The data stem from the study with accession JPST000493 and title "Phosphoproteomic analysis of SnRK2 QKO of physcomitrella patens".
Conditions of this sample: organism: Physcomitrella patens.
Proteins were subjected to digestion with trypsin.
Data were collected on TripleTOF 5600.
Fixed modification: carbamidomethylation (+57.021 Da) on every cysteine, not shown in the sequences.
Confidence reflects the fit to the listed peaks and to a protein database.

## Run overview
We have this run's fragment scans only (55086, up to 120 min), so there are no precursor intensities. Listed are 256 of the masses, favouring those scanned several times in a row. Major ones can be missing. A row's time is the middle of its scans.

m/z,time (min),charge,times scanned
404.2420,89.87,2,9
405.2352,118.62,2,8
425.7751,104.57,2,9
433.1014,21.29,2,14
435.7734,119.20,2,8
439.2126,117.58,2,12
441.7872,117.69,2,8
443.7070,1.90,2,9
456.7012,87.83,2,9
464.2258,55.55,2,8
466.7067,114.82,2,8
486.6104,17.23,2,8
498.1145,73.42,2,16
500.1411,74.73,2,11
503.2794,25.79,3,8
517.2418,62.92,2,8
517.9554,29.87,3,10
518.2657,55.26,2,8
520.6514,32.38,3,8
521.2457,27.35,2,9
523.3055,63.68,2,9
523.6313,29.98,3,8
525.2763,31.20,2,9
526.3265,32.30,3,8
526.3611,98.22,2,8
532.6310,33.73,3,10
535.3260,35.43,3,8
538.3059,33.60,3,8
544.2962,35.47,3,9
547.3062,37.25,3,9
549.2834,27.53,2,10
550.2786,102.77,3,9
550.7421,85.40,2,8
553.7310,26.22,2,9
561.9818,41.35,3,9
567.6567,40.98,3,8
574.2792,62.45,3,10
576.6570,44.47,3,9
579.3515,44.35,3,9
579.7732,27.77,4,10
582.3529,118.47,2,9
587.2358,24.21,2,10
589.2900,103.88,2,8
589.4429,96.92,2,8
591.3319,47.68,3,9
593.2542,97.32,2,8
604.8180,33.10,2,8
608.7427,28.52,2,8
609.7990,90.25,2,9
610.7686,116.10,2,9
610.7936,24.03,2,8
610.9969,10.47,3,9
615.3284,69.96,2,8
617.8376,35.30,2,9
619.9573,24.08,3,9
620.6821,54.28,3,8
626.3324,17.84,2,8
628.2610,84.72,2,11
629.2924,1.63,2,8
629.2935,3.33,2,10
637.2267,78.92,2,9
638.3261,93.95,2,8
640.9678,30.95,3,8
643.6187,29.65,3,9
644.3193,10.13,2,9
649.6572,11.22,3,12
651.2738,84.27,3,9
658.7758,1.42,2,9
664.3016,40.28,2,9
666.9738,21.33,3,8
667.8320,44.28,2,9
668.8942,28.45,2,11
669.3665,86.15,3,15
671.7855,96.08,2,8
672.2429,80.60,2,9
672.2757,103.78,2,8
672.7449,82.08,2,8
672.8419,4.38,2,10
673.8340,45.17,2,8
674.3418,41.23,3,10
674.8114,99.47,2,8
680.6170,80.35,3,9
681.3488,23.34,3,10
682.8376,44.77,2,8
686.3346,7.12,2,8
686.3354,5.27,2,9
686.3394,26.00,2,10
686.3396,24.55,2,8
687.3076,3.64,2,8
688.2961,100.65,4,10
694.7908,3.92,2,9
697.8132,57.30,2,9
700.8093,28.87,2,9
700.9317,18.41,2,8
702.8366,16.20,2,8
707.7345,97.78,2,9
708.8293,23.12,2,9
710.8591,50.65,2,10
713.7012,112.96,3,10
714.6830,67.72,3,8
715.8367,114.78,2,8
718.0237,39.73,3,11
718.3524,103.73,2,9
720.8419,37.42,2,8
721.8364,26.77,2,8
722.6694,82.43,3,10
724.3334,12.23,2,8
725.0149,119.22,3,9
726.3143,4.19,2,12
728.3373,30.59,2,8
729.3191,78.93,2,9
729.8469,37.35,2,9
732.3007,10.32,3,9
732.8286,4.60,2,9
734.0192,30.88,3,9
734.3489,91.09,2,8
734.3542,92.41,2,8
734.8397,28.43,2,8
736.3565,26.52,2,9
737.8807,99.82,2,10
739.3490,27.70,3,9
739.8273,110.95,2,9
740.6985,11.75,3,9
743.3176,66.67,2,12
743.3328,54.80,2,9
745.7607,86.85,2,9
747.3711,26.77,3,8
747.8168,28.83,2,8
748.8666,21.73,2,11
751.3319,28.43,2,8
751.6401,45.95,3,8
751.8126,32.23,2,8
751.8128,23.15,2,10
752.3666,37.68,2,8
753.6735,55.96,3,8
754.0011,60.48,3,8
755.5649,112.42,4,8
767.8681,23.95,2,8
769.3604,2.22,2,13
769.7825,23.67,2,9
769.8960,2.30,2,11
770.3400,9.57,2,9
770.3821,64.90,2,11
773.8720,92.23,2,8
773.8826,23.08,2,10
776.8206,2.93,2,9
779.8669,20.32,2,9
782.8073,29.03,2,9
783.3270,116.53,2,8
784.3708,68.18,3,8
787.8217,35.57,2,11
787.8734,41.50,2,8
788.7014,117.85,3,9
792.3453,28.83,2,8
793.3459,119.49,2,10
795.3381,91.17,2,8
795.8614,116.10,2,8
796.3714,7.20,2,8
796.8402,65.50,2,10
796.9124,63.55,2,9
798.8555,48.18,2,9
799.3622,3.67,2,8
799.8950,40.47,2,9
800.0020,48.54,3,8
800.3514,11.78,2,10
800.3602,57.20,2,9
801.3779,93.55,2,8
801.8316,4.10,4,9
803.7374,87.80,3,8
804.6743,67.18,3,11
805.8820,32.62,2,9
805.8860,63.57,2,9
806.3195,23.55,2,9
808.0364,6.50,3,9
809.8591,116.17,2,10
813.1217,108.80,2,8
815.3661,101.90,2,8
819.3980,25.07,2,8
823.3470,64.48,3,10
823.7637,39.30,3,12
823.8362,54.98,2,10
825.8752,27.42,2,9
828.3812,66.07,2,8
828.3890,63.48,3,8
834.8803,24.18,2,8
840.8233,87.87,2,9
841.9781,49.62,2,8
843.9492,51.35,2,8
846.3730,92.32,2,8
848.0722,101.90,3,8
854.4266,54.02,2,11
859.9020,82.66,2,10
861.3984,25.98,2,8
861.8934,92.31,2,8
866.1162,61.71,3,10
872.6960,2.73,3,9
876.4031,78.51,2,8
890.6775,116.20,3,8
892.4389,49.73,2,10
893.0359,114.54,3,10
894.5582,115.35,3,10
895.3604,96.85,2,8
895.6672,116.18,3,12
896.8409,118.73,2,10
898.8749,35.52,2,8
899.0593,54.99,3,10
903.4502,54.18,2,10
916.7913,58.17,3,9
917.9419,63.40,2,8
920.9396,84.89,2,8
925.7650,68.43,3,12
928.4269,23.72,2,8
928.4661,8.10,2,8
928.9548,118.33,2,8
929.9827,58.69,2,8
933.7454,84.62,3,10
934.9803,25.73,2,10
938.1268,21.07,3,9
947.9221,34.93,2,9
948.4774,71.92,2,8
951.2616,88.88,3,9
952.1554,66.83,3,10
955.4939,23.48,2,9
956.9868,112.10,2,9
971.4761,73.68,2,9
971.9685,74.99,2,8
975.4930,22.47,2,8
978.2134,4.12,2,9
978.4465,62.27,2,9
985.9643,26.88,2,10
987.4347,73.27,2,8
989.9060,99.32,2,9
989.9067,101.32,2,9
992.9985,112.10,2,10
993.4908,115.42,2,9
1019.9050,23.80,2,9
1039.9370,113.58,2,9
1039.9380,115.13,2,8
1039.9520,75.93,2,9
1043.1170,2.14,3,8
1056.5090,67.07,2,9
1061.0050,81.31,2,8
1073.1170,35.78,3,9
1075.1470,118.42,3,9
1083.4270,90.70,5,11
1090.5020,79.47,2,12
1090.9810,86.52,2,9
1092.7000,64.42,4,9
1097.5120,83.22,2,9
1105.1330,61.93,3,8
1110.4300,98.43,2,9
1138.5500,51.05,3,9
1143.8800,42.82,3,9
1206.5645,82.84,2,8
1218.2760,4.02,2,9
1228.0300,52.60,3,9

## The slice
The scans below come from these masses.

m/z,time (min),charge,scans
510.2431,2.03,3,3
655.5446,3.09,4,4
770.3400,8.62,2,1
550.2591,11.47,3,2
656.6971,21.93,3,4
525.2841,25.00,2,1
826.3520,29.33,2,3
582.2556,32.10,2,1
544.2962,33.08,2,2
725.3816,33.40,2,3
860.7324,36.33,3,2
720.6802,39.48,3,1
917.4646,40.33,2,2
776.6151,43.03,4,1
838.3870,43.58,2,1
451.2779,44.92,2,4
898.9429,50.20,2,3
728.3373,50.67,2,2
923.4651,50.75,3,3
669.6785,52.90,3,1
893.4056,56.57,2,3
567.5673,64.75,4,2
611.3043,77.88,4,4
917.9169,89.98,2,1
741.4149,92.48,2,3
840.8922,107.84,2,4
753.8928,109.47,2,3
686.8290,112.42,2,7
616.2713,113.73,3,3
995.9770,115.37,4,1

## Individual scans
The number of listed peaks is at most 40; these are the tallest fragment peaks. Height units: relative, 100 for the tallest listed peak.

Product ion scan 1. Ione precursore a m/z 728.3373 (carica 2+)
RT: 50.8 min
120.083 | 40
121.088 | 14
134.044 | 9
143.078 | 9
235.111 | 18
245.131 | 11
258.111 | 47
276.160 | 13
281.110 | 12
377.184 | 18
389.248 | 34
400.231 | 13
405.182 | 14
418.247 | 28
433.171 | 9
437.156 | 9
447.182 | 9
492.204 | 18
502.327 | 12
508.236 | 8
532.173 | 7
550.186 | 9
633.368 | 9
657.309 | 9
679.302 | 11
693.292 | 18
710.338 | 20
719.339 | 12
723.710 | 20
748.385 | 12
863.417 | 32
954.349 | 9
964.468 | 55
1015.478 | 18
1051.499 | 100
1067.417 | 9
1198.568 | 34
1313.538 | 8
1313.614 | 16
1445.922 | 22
Candidate peptides: {"AADFSTDDMILEK": 0.99}
Peaks accounted for:
- y2, 276.160
- y4, 502.327
- y5, 633.368
- y6, 748.385
- y7, 863.417
- y8, 964.468
- y9, 1051.499
- y10, 1198.568
- y11, 1313.614
- y11²⁺, 657.309
- b3, 258.111
- b4, 405.182
- b5, 492.204
- b9, 954.349
- b10, 1067.417
- a4, 377.184
- precursor-H2O²⁺, 719.339
- internal MI, 245.131
- imm(F), 120.083

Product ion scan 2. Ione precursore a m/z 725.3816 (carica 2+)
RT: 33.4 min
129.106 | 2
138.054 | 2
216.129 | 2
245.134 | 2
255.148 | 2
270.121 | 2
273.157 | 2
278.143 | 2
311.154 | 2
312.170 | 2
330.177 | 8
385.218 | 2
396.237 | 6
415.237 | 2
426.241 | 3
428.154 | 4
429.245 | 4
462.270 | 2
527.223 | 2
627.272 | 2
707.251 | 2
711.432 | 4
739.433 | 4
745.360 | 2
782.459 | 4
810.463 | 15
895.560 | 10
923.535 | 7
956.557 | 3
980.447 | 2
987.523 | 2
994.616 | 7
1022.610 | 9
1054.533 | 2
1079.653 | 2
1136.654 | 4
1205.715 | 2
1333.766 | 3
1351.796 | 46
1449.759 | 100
Candidate peptides: {"APARPFVAIVGGS[Phospho]K": 0.99}
Peaks accounted for:
- y4, 428.154
- y5, 527.223
- y10, 1054.533
- b4, 396.237
- b7, 739.433
- b8, 810.463
- b9, 923.535
- b9²⁺, 462.270
- b10, 1022.610
- b11, 1079.653
- b12, 1136.654
- y3-H3PO4, 273.157
- y4-H3PO4, 330.177
- y5-H3PO4, 429.245
- y10-H3PO4, 956.557
- a7, 711.432
- a10, 994.616
- precursor, 1449.759
- internal PFVA, 415.237

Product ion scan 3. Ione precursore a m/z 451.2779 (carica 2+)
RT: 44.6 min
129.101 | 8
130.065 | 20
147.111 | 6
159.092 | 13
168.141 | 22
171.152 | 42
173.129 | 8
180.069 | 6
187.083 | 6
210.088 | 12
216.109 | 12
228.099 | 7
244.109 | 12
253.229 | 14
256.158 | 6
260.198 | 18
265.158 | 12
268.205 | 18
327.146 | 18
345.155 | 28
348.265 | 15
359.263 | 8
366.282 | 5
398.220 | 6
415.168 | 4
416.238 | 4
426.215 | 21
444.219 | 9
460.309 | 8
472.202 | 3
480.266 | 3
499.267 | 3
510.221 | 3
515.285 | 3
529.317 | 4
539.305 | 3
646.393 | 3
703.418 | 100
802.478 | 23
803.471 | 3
Candidate peptides: {"VVGWTVLK": 0.99}
Peaks accounted for:
- y1, 147.111
- y2, 260.198
- y3, 359.263
- y4, 460.309
- y5, 646.393
- y6, 703.418
- y7, 802.478
- y1-H2O, 129.101
- a2, 171.152
- internal GWT-H2O, 327.146
- internal GWT, 345.155
- internal VGWT, 444.219
- imm(W), 159.092

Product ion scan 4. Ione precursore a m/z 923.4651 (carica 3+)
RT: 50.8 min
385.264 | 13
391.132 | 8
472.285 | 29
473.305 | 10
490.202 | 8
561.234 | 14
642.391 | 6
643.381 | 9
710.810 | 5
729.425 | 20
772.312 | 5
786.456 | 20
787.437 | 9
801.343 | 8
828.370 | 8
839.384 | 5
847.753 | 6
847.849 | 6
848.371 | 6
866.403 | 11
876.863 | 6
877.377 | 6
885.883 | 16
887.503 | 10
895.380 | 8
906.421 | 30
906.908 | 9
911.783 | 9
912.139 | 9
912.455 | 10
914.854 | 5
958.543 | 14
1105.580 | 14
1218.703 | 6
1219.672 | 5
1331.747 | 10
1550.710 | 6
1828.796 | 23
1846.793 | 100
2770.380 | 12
Candidate peptides: {"M[Oxidation]DQVAPAEDYSTILLFATGSGISPIR": 0.90}
Peaks accounted for:
- y4, 472.285
- y6, 642.391
- y7, 729.425
- y8, 786.456
- y9, 887.503
- y10, 958.543
- y11, 1105.580
- y12, 1218.703
- y13, 1331.747
- b3, 391.132
- b4, 490.202
- b5, 561.234
- b14, 1550.710

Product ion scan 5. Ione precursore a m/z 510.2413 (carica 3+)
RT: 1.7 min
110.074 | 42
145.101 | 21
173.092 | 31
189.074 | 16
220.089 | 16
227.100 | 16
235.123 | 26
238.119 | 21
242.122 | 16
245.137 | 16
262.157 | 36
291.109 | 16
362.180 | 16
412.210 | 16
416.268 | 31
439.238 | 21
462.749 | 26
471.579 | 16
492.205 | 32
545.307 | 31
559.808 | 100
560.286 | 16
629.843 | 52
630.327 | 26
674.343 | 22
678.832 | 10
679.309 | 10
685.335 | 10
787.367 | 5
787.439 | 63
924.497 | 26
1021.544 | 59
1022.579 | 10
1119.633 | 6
Candidate peptides: {"ATS[Phospho]APPHLEELQR": 0.99}
Peaks accounted for:
- y3, 416.268
- y4, 545.307
- y5, 674.343
- y6, 787.439
- y7, 924.497
- y7²⁺, 462.749
- y8, 1021.544
- y9²⁺, 559.808
- y11²⁺, 678.832
- b2, 173.092
- y11-H3PO4²⁺, 629.843
- internal PH, 235.123
- imm(H), 110.074

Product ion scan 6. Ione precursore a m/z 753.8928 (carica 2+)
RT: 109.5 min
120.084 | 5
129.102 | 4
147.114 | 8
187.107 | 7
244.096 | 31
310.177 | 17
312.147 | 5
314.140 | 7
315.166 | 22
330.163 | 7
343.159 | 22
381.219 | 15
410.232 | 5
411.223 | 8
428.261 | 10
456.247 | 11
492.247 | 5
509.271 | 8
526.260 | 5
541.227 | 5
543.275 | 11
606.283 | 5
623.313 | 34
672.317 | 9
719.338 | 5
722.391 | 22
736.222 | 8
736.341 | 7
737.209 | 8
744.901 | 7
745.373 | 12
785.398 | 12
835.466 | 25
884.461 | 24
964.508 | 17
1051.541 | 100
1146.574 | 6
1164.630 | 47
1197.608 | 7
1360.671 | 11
Candidate peptides: {"GADVLSELVNQAYK": 0.99}
Peaks accounted for:
- y1, 147.114
- y2, 310.177
- y3, 381.219
- y4, 509.271
- y5, 623.313
- y6, 722.391
- y7, 835.466
- y8, 964.508
- y9, 1051.541
- y10, 1164.630
- b3, 244.096
- b4, 343.159
- b5, 456.247
- b6, 543.275
- b7, 672.317
- b8, 785.398
- b9, 884.461
- b12, 1197.608
- b13, 1360.671
- y1-H2O, 129.102
- y4-NH3, 492.247
- y5-NH3, 606.283
- a4, 315.166
- precursor-H2O²⁺, 744.901
- precursor-NH3²⁺, 745.373
- internal LSE, 330.163

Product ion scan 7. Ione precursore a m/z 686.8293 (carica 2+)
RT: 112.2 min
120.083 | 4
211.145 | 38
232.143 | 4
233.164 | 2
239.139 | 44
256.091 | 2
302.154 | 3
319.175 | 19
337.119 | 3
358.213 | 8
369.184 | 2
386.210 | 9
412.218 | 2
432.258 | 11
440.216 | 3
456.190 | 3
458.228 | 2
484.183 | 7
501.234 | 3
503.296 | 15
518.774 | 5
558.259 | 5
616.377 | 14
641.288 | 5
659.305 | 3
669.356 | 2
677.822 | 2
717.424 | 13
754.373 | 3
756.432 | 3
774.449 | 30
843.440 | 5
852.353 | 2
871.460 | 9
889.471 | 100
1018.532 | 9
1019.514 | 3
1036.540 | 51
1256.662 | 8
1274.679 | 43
Candidate peptides: {"TNLFS[Phospho]VQAISGR": 0.15, "RWS[Phospho]GRFAASVR": 0.15, "T[Phospho]NLFSVQAISGR": 0.05}
Peaks accounted for, taking the likeliest candidate:
- y2, 232.143
- y3, 319.175
- y4, 432.258
- y5, 503.296
- y8-H2O²⁺, 440.216
- b7-H2O, 852.353
- b8-H3PO4, 843.440
- precursor-H2O²⁺, 677.822
- imm(F), 120.083

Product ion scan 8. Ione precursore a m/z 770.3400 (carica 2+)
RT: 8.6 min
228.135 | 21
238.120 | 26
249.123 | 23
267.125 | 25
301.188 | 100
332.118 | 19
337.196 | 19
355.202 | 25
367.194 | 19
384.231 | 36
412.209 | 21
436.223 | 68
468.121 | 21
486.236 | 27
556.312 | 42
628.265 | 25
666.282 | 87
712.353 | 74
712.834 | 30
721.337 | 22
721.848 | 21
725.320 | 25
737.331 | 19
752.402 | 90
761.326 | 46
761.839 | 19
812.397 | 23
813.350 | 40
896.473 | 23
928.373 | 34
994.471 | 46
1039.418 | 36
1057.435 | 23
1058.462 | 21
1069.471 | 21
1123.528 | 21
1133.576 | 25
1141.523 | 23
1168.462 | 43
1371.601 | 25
Candidate peptides: {"APSVQEDFPST[Phospho]PGK": 0.65, "APSVQEDFPS[Phospho]TPGK": 0.30}
Positional isomers that this scan does not fully resolve.
Peaks accounted for, taking the likeliest candidate:
- y3, 301.188
- y6, 666.282
- y7, 813.350
- y8, 928.373
- y9, 1057.435
- y12, 1371.601
- b4, 355.202
- b10, 1058.462
- y4-H3PO4, 384.231
- y9-H2O, 1039.418
- y10-NH3, 1168.462
- b3-H2O, 238.120
- b11-H3PO4, 1141.523
- a3, 228.135
- precursor-H2O²⁺, 761.326
- precursor-NH3²⁺, 761.839

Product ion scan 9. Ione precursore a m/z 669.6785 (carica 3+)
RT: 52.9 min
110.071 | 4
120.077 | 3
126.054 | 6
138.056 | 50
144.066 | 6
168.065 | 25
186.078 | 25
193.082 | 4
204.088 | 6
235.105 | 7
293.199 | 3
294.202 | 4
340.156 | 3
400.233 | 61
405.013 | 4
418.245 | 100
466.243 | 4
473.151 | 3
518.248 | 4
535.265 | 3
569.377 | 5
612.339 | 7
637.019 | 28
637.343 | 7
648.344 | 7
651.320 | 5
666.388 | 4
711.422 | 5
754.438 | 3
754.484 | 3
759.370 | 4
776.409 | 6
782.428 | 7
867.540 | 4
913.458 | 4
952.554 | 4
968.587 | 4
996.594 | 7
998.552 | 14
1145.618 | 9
Candidate peptides: no reliable match

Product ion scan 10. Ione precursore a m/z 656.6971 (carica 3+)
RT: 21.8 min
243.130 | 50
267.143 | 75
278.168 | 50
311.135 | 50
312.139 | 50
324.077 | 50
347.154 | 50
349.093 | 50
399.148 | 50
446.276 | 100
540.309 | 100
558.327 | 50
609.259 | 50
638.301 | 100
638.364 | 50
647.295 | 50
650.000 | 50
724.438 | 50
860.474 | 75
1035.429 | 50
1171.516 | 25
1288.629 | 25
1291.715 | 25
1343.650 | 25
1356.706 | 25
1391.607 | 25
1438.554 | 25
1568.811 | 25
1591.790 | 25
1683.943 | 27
Candidate peptides: no peptide assigned

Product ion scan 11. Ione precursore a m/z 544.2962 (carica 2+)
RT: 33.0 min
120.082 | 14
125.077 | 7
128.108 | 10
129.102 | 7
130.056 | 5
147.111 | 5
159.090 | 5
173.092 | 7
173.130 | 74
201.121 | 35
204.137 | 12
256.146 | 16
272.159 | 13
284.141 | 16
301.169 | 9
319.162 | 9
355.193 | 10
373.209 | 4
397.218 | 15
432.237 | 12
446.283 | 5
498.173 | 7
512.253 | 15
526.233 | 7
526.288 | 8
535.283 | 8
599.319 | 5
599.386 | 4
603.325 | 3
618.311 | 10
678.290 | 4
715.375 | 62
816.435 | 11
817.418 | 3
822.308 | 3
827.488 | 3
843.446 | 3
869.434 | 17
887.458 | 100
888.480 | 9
Candidate peptides: {"TVATPWLDGK": 0.90}
Peaks accounted for:
- y1, 147.111
- y2, 204.137
- y3, 319.162
- y4, 432.237
- y6, 715.375
- y7, 816.435
- y8, 887.458
- b2, 201.121
- b3, 272.159
- b4, 373.209
- y1-H2O, 129.102
- y8-H2O, 869.434
- b4-H2O, 355.193
- a2, 173.130
- precursor-H2O²⁺, 535.283
- internal AT, 173.092
- imm(W), 159.090

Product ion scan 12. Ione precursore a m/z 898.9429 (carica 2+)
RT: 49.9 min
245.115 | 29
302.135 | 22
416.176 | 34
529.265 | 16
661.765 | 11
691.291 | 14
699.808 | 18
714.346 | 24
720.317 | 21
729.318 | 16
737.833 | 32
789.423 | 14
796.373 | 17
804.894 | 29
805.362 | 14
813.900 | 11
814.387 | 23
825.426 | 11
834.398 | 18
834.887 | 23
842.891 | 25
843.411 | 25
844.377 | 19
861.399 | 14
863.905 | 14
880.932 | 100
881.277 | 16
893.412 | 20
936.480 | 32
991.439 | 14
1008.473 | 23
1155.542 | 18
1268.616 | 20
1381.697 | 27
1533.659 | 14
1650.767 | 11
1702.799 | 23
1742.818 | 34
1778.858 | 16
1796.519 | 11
Candidate peptides: {"AVANETGAFFFLINGPE": 0.99}
Peaks accounted for:
- y2, 245.115
- y3, 302.135
- y4, 416.176
- y5, 529.265
- y7, 789.423
- y8, 936.480
- b8, 714.346
- b9, 861.399
- b10, 1008.473
- b11, 1155.542
- b12, 1268.616
- b13, 1381.697
- b9-H2O, 843.411
- b9-NH3, 844.377
- b10-NH3, 991.439

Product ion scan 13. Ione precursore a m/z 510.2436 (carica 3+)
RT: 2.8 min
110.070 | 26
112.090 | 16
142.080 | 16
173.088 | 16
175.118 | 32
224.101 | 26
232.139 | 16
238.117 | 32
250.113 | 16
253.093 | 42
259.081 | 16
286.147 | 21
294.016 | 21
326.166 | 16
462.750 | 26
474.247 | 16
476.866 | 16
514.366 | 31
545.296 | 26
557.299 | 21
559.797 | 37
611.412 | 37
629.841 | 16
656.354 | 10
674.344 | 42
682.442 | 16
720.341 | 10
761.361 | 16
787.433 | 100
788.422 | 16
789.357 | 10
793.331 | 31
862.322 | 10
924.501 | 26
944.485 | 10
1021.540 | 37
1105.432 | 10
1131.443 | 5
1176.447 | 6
Same precursor as scan 5. Shared peaks include scan 5's y4, y5, y6, y7, y7²⁺, y8 and y9²⁺.
Candidate peptides: {"ATS[Phospho]APPHLEELQR": 0.80, "AT[Phospho]SAPPHLEELQR": 0.20}
Positional isomers that this scan does not fully resolve.
Peaks accounted for, taking the likeliest candidate:
- y1, 175.118
- y4, 545.296
- y5, 674.344
- y6, 787.433
- y7, 924.501
- y7²⁺, 462.750
- y8, 1021.540
- y9²⁺, 559.797
- y2-NH3, 286.147
- y11-H3PO4²⁺, 629.841
- y12-H2O²⁺, 720.341
- imm(H), 110.070

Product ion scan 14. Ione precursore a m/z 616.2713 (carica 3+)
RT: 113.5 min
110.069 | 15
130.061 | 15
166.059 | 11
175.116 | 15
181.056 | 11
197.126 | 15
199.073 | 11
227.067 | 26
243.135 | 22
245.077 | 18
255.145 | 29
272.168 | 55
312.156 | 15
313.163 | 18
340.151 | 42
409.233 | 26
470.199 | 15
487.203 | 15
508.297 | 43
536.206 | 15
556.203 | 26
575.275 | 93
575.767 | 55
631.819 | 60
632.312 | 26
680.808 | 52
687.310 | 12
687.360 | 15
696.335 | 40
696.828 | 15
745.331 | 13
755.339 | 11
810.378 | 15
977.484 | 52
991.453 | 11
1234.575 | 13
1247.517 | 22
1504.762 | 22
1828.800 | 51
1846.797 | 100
Candidate peptides: {"EDLEIGDES[Phospho]RDVHPR": 0.99}
Peaks accounted for:
- y1, 175.116
- y2, 272.168
- y3, 409.233
- y4, 508.297
- y10, 1247.517
- y11²⁺, 680.808
- y12²⁺, 745.331
- b2, 245.077
- b4, 487.203
- y2-NH3, 255.145
- y8-H3PO4, 977.484
- y10-H3PO4²⁺, 575.275
- y11-H3PO4²⁺, 631.819
- y12-H3PO4²⁺, 696.335
- y13-H3PO4, 1504.762
- y14-H3PO4²⁺, 810.378
- b2-H2O, 227.067
- b3-H2O, 340.151
- precursor, 1846.797
- internal LE, 243.135
- imm(H), 110.069

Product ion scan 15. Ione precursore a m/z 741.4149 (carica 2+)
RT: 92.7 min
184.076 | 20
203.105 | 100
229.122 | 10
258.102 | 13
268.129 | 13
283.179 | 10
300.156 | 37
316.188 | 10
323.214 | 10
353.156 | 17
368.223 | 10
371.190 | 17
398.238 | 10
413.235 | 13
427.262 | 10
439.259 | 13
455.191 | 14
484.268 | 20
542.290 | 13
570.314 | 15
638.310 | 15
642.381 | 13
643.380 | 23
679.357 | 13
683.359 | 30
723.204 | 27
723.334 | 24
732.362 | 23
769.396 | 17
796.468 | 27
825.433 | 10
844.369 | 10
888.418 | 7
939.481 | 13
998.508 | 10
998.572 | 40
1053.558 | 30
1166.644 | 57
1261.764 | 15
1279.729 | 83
Candidate peptides: {"LDALAPTSAGGVLLPS": 0.99}
Peaks accounted for:
- y2, 203.105
- y3, 316.188
- y7, 642.381
- b2, 229.122
- b3, 300.156
- b4, 413.235
- b5, 484.268
- b8, 769.396
- b12, 1053.558
- b13, 1166.644
- b14, 1279.729

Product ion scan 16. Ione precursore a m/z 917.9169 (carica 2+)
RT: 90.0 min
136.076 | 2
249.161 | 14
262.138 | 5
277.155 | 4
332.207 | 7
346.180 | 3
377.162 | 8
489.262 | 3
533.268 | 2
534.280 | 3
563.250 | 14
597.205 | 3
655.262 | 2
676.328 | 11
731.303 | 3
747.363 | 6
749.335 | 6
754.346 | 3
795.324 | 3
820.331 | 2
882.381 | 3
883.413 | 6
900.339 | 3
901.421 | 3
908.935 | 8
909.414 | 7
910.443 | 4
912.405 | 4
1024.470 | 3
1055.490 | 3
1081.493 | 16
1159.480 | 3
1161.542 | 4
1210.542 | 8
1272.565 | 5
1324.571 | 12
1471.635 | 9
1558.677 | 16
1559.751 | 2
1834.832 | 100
Candidate peptides: {"IYSFNEGNYALWDDK": 0.99}
Peaks accounted for:
- y2, 262.138
- y3, 377.162
- y4, 563.250
- y5, 676.328
- y6, 747.363
- y7, 910.443
- y8, 1024.470
- y9, 1081.493
- y10, 1210.542
- y11, 1324.571
- y12, 1471.635
- y13, 1558.677
- b2, 277.155
- b6, 754.346
- b11, 1272.565
- b3-H2O, 346.180
- a2, 249.161
- precursor-NH3²⁺, 909.414
- precursor, 1834.832
- imm(Y), 136.076

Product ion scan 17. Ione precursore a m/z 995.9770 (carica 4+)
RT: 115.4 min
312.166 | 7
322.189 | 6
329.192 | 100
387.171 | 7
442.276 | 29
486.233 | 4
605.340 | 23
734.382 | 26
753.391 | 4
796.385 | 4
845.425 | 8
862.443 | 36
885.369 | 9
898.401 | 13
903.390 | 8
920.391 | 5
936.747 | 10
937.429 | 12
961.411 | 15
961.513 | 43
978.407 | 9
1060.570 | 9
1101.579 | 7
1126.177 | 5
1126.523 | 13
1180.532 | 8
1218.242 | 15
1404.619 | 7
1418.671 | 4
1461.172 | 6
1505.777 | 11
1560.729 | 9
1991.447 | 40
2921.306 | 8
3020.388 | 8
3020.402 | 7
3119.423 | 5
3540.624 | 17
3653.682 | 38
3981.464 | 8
Candidate peptides: {"IAHVDGSDHVNGSAYGNGVAHFDGSDIDIVVQEYIPGR": 0.90}
Peaks accounted for:
- y3, 329.192
- y4, 442.276
- y5, 605.340
- y6, 734.382
- y7, 862.443
- y8, 961.513
- y9, 1060.570
- y27²⁺, 1418.671
- b3, 322.189
- b27³⁺, 898.401
- b28²⁺, 1404.619
- b28³⁺, 936.747
- b29, 2921.306
- b29²⁺, 1461.172
- b30, 3020.388
- b31, 3119.423
- b33³⁺, 1126.177
- b34³⁺, 1180.532
- b35³⁺, 1218.242
- y3-NH3, 312.166
- y7-NH3, 845.425

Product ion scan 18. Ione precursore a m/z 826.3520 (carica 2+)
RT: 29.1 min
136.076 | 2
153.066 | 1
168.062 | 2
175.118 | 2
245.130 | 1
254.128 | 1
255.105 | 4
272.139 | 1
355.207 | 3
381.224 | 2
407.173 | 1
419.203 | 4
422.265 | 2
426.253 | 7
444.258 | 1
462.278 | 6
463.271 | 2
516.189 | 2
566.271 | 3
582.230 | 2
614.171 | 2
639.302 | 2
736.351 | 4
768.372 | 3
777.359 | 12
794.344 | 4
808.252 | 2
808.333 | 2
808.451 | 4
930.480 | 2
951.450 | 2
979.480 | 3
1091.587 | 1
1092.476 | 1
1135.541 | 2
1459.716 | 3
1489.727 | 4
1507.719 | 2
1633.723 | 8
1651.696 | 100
Candidate peptides: unknown

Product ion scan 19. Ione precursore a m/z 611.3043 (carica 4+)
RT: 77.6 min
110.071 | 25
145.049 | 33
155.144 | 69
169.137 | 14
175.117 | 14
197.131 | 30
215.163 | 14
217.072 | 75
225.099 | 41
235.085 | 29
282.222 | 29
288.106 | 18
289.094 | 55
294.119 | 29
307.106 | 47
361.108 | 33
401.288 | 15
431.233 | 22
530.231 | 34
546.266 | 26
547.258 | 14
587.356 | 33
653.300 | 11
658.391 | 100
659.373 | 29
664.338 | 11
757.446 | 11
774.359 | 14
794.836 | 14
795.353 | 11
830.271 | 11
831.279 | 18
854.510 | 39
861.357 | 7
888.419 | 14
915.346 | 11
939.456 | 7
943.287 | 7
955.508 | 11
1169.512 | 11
Candidate peptides: {"SHS[Phospho]IAGDLHGIHAPDPVAADILR": 0.85}
Peaks accounted for:
- y1, 175.117
- y3, 401.288
- y5, 587.356
- y6, 658.391
- y7, 757.446
- y8, 854.510
- b2, 225.099
- b8, 861.357
- b12²⁺, 653.300
- b15²⁺, 794.836
- b15³⁺, 530.231
- b3-H3PO4, 294.119
- imm(H), 110.071

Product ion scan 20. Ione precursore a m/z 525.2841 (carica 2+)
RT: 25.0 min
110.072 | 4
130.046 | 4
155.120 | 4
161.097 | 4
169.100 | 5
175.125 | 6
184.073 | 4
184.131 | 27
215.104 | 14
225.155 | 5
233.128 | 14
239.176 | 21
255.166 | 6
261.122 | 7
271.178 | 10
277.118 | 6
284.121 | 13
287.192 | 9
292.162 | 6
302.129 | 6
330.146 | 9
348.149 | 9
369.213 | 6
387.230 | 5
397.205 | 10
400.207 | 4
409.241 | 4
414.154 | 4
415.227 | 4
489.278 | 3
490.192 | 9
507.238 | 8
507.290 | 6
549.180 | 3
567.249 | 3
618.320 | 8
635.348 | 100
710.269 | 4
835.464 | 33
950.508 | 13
Candidate peptides: {"VDSLPYSIR": 0.95}
Peaks accounted for:
- y5, 635.348
- y7, 835.464
- y8, 950.508
- b2, 215.104
- b3, 302.129
- y2-NH3, 271.178
- y5-NH3, 618.320
- b3-H2O, 284.121
- b4-H2O, 397.205
- internal PY-CO, 233.128
- internal PY, 261.122

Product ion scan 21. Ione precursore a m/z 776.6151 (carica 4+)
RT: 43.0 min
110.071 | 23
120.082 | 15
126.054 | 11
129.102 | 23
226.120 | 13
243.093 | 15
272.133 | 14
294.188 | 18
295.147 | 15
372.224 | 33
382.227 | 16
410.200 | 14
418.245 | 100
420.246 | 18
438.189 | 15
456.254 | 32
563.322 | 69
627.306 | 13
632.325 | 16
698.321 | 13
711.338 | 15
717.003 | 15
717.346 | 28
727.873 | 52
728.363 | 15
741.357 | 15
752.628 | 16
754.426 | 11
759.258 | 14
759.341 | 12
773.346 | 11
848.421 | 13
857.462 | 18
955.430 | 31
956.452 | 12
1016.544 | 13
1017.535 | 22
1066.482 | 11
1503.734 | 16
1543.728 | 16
Candidate peptides: {"RDLAM[Oxidation]NKFDWDHPQHLQPQS[Phospho]PTAFK": 0.90}
Peaks accounted for:
- y5, 563.322
- y8, 955.430
- b2, 272.133
- b4, 456.254
- b6, 717.346
- b12²⁺, 773.346
- b17³⁺, 717.003
- y1-H2O, 129.102
- y8-H3PO4, 857.462
- b17-NH3²⁺, 1066.482
- imm(H), 110.071
- imm(F), 120.082

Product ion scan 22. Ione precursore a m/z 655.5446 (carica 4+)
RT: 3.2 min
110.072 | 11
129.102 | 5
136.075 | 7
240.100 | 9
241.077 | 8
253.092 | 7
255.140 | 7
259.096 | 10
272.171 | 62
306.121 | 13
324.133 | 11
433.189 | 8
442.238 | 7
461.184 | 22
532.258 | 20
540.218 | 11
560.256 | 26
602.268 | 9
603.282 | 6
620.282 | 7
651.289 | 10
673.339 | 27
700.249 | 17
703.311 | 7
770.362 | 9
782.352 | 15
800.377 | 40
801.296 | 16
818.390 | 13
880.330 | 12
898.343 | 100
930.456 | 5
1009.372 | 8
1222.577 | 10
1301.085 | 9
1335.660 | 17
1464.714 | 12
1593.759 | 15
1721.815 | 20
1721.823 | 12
Candidate peptides: {"HADHVLKEEYLEEQPTCST[Phospho]PR": 0.80, "HADHVLKEEYLEEQPTCS[Phospho]TPR": 0.15}
Positional isomers that this scan does not fully resolve.
Peaks accounted for, taking the likeliest candidate:
- y2, 272.171
- y4, 540.218
- y5, 700.249
- y6, 801.296
- y7, 898.343
- b3, 324.133
- b4, 461.184
- b5, 560.256
- b6, 673.339
- b10, 1222.577
- b11, 1335.660
- b12, 1464.714
- b13, 1593.759
- b14, 1721.815
- y2-NH3, 255.140
- y4-H3PO4, 442.238
- y5-H3PO4, 602.268
- y6-H3PO4, 703.311
- y7-H3PO4, 800.377
- y7-H2O, 880.330
- y8-NH3, 1009.372
- b3-H2O, 306.121
- b10-NH3²⁺, 603.282
- a5, 532.258
- precursor-NH3⁴⁺, 651.289
- internal DH, 253.092
- imm(H), 110.072
- imm(Y), 136.075

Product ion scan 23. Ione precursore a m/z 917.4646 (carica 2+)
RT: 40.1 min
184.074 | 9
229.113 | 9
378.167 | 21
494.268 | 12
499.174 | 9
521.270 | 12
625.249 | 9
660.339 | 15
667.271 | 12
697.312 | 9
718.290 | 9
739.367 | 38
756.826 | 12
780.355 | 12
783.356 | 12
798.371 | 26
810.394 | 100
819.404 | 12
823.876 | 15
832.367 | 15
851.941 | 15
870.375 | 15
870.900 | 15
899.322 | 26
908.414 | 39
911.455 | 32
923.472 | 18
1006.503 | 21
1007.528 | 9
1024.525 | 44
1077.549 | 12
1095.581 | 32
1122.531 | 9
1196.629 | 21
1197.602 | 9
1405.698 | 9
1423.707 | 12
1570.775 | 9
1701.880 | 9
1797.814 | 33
Candidate peptides: {"TFEYGSLLIATGSTFIN": 0.99}
Peaks accounted for:
- y4, 494.268
- y7, 739.367
- y8, 810.394
- y9, 923.472
- b3, 378.167
- b7, 798.371
- b8, 911.455
- b9, 1024.525
- b10, 1095.581
- b11, 1196.629
- b16, 1701.880
- b6-H2O, 667.271
- b7-H2O, 780.355
- b10-H2O, 1077.549
- b14-H2O, 1423.707
- b15-H2O, 1570.775

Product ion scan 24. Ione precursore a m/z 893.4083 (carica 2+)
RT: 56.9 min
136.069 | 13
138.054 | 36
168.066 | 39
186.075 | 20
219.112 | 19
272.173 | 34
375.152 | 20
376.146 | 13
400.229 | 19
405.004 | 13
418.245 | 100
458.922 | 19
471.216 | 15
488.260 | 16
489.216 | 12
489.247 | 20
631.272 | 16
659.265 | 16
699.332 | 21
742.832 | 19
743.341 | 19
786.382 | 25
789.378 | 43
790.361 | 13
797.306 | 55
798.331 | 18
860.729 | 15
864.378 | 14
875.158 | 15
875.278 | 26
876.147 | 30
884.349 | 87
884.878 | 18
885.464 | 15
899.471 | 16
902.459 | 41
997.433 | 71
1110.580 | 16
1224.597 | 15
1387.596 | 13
Candidate peptides: {"VSDPYNILSPSSSS[Phospho]PR": 0.60, "VSDPYNILSPSS[Phospho]SSPR": 0.10, "VSDPYNILSPSSS[Phospho]SPR": 0.10, "VSDPYNILSPS[Phospho]SSSPR": 0.05}
Positional isomers that this scan does not fully resolve.
Peaks accounted for, taking the likeliest candidate:
- y2, 272.173
- y8, 884.349
- y9, 997.433
- b7, 789.378
- b8, 902.459
- y7-H3PO4, 699.332
- b6-NH3, 659.265

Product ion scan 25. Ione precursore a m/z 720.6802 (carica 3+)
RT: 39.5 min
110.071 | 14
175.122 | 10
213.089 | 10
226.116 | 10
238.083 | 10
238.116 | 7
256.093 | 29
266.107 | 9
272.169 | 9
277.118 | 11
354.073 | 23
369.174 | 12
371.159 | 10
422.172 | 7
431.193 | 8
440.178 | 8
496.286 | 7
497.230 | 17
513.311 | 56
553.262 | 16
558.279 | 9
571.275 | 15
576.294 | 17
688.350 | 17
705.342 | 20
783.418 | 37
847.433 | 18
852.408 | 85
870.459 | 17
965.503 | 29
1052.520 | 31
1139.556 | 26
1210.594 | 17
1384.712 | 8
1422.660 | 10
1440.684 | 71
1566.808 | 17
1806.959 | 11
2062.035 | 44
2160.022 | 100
Candidate peptides: {"S[Phospho]GELQPDRVVEGYHPQIR": 0.90}
Peaks accounted for:
- y1, 175.122
- y4, 513.311
- y7, 870.459
- y13²⁺, 783.418
- y14²⁺, 847.433
- y15, 1806.959
- b3, 354.073
- y4-NH3, 496.286
- b3-H3PO4, 256.093
- b4-H3PO4, 369.174
- b5-H3PO4, 497.230
- precursor, 2160.022
- imm(H), 110.071
Looks chimeric with: ETASSIFESDINK (2+), giving y6 705.342, y7 852.408, y9 1052.520, y10 1139.556, y11 1210.594

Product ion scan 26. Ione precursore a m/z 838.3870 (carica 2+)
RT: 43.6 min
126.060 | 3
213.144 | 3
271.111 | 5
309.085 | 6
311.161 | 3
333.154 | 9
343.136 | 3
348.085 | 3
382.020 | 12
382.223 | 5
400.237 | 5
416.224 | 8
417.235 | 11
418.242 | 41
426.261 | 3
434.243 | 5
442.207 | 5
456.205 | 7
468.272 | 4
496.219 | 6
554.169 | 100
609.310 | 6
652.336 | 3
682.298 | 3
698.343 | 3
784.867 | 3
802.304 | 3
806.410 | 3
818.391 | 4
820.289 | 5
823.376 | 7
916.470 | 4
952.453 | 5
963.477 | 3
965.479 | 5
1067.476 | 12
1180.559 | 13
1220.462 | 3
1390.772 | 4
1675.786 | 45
Candidate peptides: {"FANYIDENGNYSIR": 0.90}
Peaks accounted for:
- y5, 652.336
- y8, 952.453
- y9, 1067.476
- y10, 1180.559
- b3, 333.154
- b4, 496.219
- b5, 609.310

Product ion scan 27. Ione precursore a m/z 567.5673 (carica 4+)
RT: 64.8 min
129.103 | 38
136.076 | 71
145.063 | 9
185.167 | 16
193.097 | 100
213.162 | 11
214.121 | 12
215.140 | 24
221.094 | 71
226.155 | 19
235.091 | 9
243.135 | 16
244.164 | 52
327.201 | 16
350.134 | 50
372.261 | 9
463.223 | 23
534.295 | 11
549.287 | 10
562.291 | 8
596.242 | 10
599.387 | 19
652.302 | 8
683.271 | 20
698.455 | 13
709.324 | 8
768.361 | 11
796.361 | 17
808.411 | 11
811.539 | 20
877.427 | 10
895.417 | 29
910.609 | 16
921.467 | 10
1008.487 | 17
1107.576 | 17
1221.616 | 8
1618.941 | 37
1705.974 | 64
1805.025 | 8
Candidate peptides: {"GYELVSGGTENHLVLVNLKPK": 0.99}
Peaks accounted for:
- y2, 244.164
- y3, 372.261
- y5, 599.387
- y6, 698.455
- y7, 811.539
- y8, 910.609
- y15, 1618.941
- y16, 1705.974
- y17, 1805.025
- b2, 221.094
- b3, 350.134
- b4, 463.223
- b5, 562.291
- y1-H2O, 129.103
- y2-H2O, 226.155
- a2, 193.097
- a5, 534.295
- internal VN, 214.121
- internal EL-CO, 215.140
- internal EL, 243.135
- internal LVN, 327.201
- imm(Y), 136.076

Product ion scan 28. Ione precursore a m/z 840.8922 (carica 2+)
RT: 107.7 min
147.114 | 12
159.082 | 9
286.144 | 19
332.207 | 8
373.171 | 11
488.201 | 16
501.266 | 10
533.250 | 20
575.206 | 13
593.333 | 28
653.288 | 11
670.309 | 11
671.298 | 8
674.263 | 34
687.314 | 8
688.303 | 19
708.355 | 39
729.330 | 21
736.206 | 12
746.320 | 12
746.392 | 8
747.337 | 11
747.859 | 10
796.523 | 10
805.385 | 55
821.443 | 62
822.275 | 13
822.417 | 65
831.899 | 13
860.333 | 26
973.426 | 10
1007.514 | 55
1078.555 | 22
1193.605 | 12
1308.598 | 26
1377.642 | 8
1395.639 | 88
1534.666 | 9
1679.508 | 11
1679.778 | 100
Candidate peptides: {"DAVSDDAWLDGEFIK": 0.99}
Peaks accounted for:
- y1, 147.114
- y5, 593.333
- y6, 708.355
- y7, 821.443
- y8, 1007.514
- y9, 1078.555
- y10, 1193.605
- y11, 1308.598
- y12, 1395.639
- y13²⁺, 747.859
- b3, 286.144
- b4, 373.171
- b5, 488.201
- b7, 674.263
- b8, 860.333
- b9, 973.426
- b14, 1534.666
- y12-H2O, 1377.642
- precursor-H2O²⁺, 831.899

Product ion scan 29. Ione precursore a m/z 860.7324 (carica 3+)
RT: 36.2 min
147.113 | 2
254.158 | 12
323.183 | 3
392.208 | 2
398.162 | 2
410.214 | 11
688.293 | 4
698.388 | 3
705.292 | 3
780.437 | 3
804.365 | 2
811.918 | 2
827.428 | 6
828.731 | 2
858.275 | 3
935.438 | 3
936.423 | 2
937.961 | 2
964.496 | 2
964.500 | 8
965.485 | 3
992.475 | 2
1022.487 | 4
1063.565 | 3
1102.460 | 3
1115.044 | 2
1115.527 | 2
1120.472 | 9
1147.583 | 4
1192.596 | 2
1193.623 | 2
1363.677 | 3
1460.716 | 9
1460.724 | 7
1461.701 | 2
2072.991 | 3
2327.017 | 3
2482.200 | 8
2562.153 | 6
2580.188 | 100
Candidate peptides: {"RPSS[Phospho]PTPTSEPGNEVHEYQFLK": 0.70, "RPS[Phospho]SPTPTSEPGNEVHEYQFLK": 0.25}
Positional isomers that this scan does not fully resolve.
Peaks accounted for, taking the likeliest candidate:
- y1, 147.113
- y5, 698.388
- y6, 827.428
- y7, 964.496
- y8, 1063.565
- y9, 1192.596
- y11, 1363.677
- y12, 1460.716
- y16²⁺, 937.961
- y18, 2072.991
- y20, 2327.017
- b2, 254.158
- b10, 1120.472
- y20-H3PO4²⁺, 1115.044
- b3-H2O, 323.183
- b4-H3PO4, 410.214
- b6-H2O, 688.293
- b10-H3PO4, 1022.487
- b10-H2O, 1102.460
- precursor, 2580.188

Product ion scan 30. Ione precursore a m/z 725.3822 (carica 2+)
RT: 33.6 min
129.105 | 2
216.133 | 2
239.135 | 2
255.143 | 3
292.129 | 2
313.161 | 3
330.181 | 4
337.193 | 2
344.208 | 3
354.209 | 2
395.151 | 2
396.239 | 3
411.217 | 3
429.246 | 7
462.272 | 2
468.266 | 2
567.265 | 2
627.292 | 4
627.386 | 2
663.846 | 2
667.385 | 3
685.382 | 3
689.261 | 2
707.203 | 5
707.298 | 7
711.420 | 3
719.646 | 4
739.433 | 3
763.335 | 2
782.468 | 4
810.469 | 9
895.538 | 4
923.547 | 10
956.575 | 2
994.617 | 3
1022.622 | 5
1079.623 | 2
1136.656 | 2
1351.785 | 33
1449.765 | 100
Same precursor as scan 2 and at about the same time. The peaks in common include scan 2's b4, b7, b8, b9, b9²⁺, b10 and b12.
Candidate peptides: {"APARPFVAIVGGS[Phospho]K": 0.99}
Peaks accounted for:
- b4, 396.239
- b7, 739.433
- b8, 810.469
- b9, 923.547
- b9²⁺, 462.272
- b10, 1022.622
- b11, 1079.623
- b12, 1136.656
- y2-H3PO4, 216.133
- y4-H3PO4, 330.181
- y5-H3PO4, 429.246
- y10-H3PO4, 956.575
- a8, 782.468
- precursor, 1449.765

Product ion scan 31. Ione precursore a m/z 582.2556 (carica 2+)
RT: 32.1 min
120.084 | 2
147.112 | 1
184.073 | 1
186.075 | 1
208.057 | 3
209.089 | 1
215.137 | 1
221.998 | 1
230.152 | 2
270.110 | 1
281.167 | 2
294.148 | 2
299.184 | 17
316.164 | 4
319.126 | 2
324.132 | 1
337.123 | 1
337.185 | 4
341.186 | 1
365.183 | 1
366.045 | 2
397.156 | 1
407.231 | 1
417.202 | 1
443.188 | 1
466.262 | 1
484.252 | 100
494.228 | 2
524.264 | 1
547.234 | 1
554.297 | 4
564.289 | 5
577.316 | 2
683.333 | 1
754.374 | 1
Candidate peptides: {"ELS[Phospho]AEFIM[Oxidation]K": 0.90}
Peaks accounted for:
- y1, 147.112
- y2, 294.148
- y3, 407.231
- y4, 554.297
- y5, 683.333
- y6, 754.374
- a2, 215.137

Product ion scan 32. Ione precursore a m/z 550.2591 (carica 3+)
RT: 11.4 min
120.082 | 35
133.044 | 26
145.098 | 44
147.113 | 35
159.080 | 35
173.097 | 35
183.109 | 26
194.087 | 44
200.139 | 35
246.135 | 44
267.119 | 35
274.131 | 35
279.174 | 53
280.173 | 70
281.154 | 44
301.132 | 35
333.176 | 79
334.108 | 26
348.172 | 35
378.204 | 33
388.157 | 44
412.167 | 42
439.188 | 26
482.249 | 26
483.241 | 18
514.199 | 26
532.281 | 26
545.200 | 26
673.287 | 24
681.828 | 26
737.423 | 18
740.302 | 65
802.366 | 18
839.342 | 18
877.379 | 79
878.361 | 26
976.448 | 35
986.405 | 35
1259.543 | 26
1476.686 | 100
Candidate peptides: {"TANICLVHYEDGEK": 0.99}
Peaks accounted for:
- y1, 147.113
- y3, 333.176
- y6, 740.302
- y7, 877.379
- y7²⁺, 439.188
- y8, 976.448
- y11²⁺, 681.828
- y12, 1476.686
- a2, 145.098
- internal HYED, 545.200
- imm(C(cam)), 133.044

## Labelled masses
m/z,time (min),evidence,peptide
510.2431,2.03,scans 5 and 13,ATS[Phospho]APPHLEELQR
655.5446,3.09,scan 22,HADHVLKEEYLEEQPTCST[Phospho]PR (site uncertain)
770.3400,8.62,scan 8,APSVQEDFPST[Phospho]PGK (site uncertain)
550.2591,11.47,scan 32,TANICLVHYEDGEK
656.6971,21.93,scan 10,no label
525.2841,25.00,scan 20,VDSLPYSIR
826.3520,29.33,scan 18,no label
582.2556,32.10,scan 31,ELS[Phospho]AEFIM[Oxidation]K
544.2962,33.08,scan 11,TVATPWLDGK
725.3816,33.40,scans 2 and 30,APARPFVAIVGGS[Phospho]K
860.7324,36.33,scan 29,RPSS[Phospho]PTPTSEPGNEVHEYQFLK (site uncertain)
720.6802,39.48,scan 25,S[Phospho]GELQPDRVVEGYHPQIR
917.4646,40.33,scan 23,TFEYGSLLIATGSTFIN
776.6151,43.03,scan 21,RDLAM[Oxidation]NKFDWDHPQHLQPQS[Phospho]PTAFK
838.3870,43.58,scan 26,FANYIDENGNYSIR
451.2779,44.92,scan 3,VVGWTVLK
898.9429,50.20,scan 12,AVANETGAFFFLINGPE
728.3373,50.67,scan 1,AADFSTDDMILEK
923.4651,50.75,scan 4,M[Oxidation]DQVAPAEDYSTILLFATGSGISPIR
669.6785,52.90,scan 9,no label
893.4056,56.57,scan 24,VSDPYNILSPSSSS[Phospho]PR (site uncertain)
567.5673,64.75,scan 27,GYELVSGGTENHLVLVNLKPK
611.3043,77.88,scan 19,SHS[Phospho]IAGDLHGIHAPDPVAADILR
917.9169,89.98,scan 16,IYSFNEGNYALWDDK
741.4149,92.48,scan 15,LDALAPTSAGGVLLPS
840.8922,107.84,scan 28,DAVSDDAWLDGEFIK
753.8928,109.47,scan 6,GADVLSELVNQAYK
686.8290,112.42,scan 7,TNLFS[Phospho]VQAISGR (only a guess)
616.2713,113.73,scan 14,EDLEIGDES[Phospho]RDVHPR
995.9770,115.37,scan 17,IAHVDGSDHVNGSAYGNGVAHFDGSDIDIVVQEYIPGR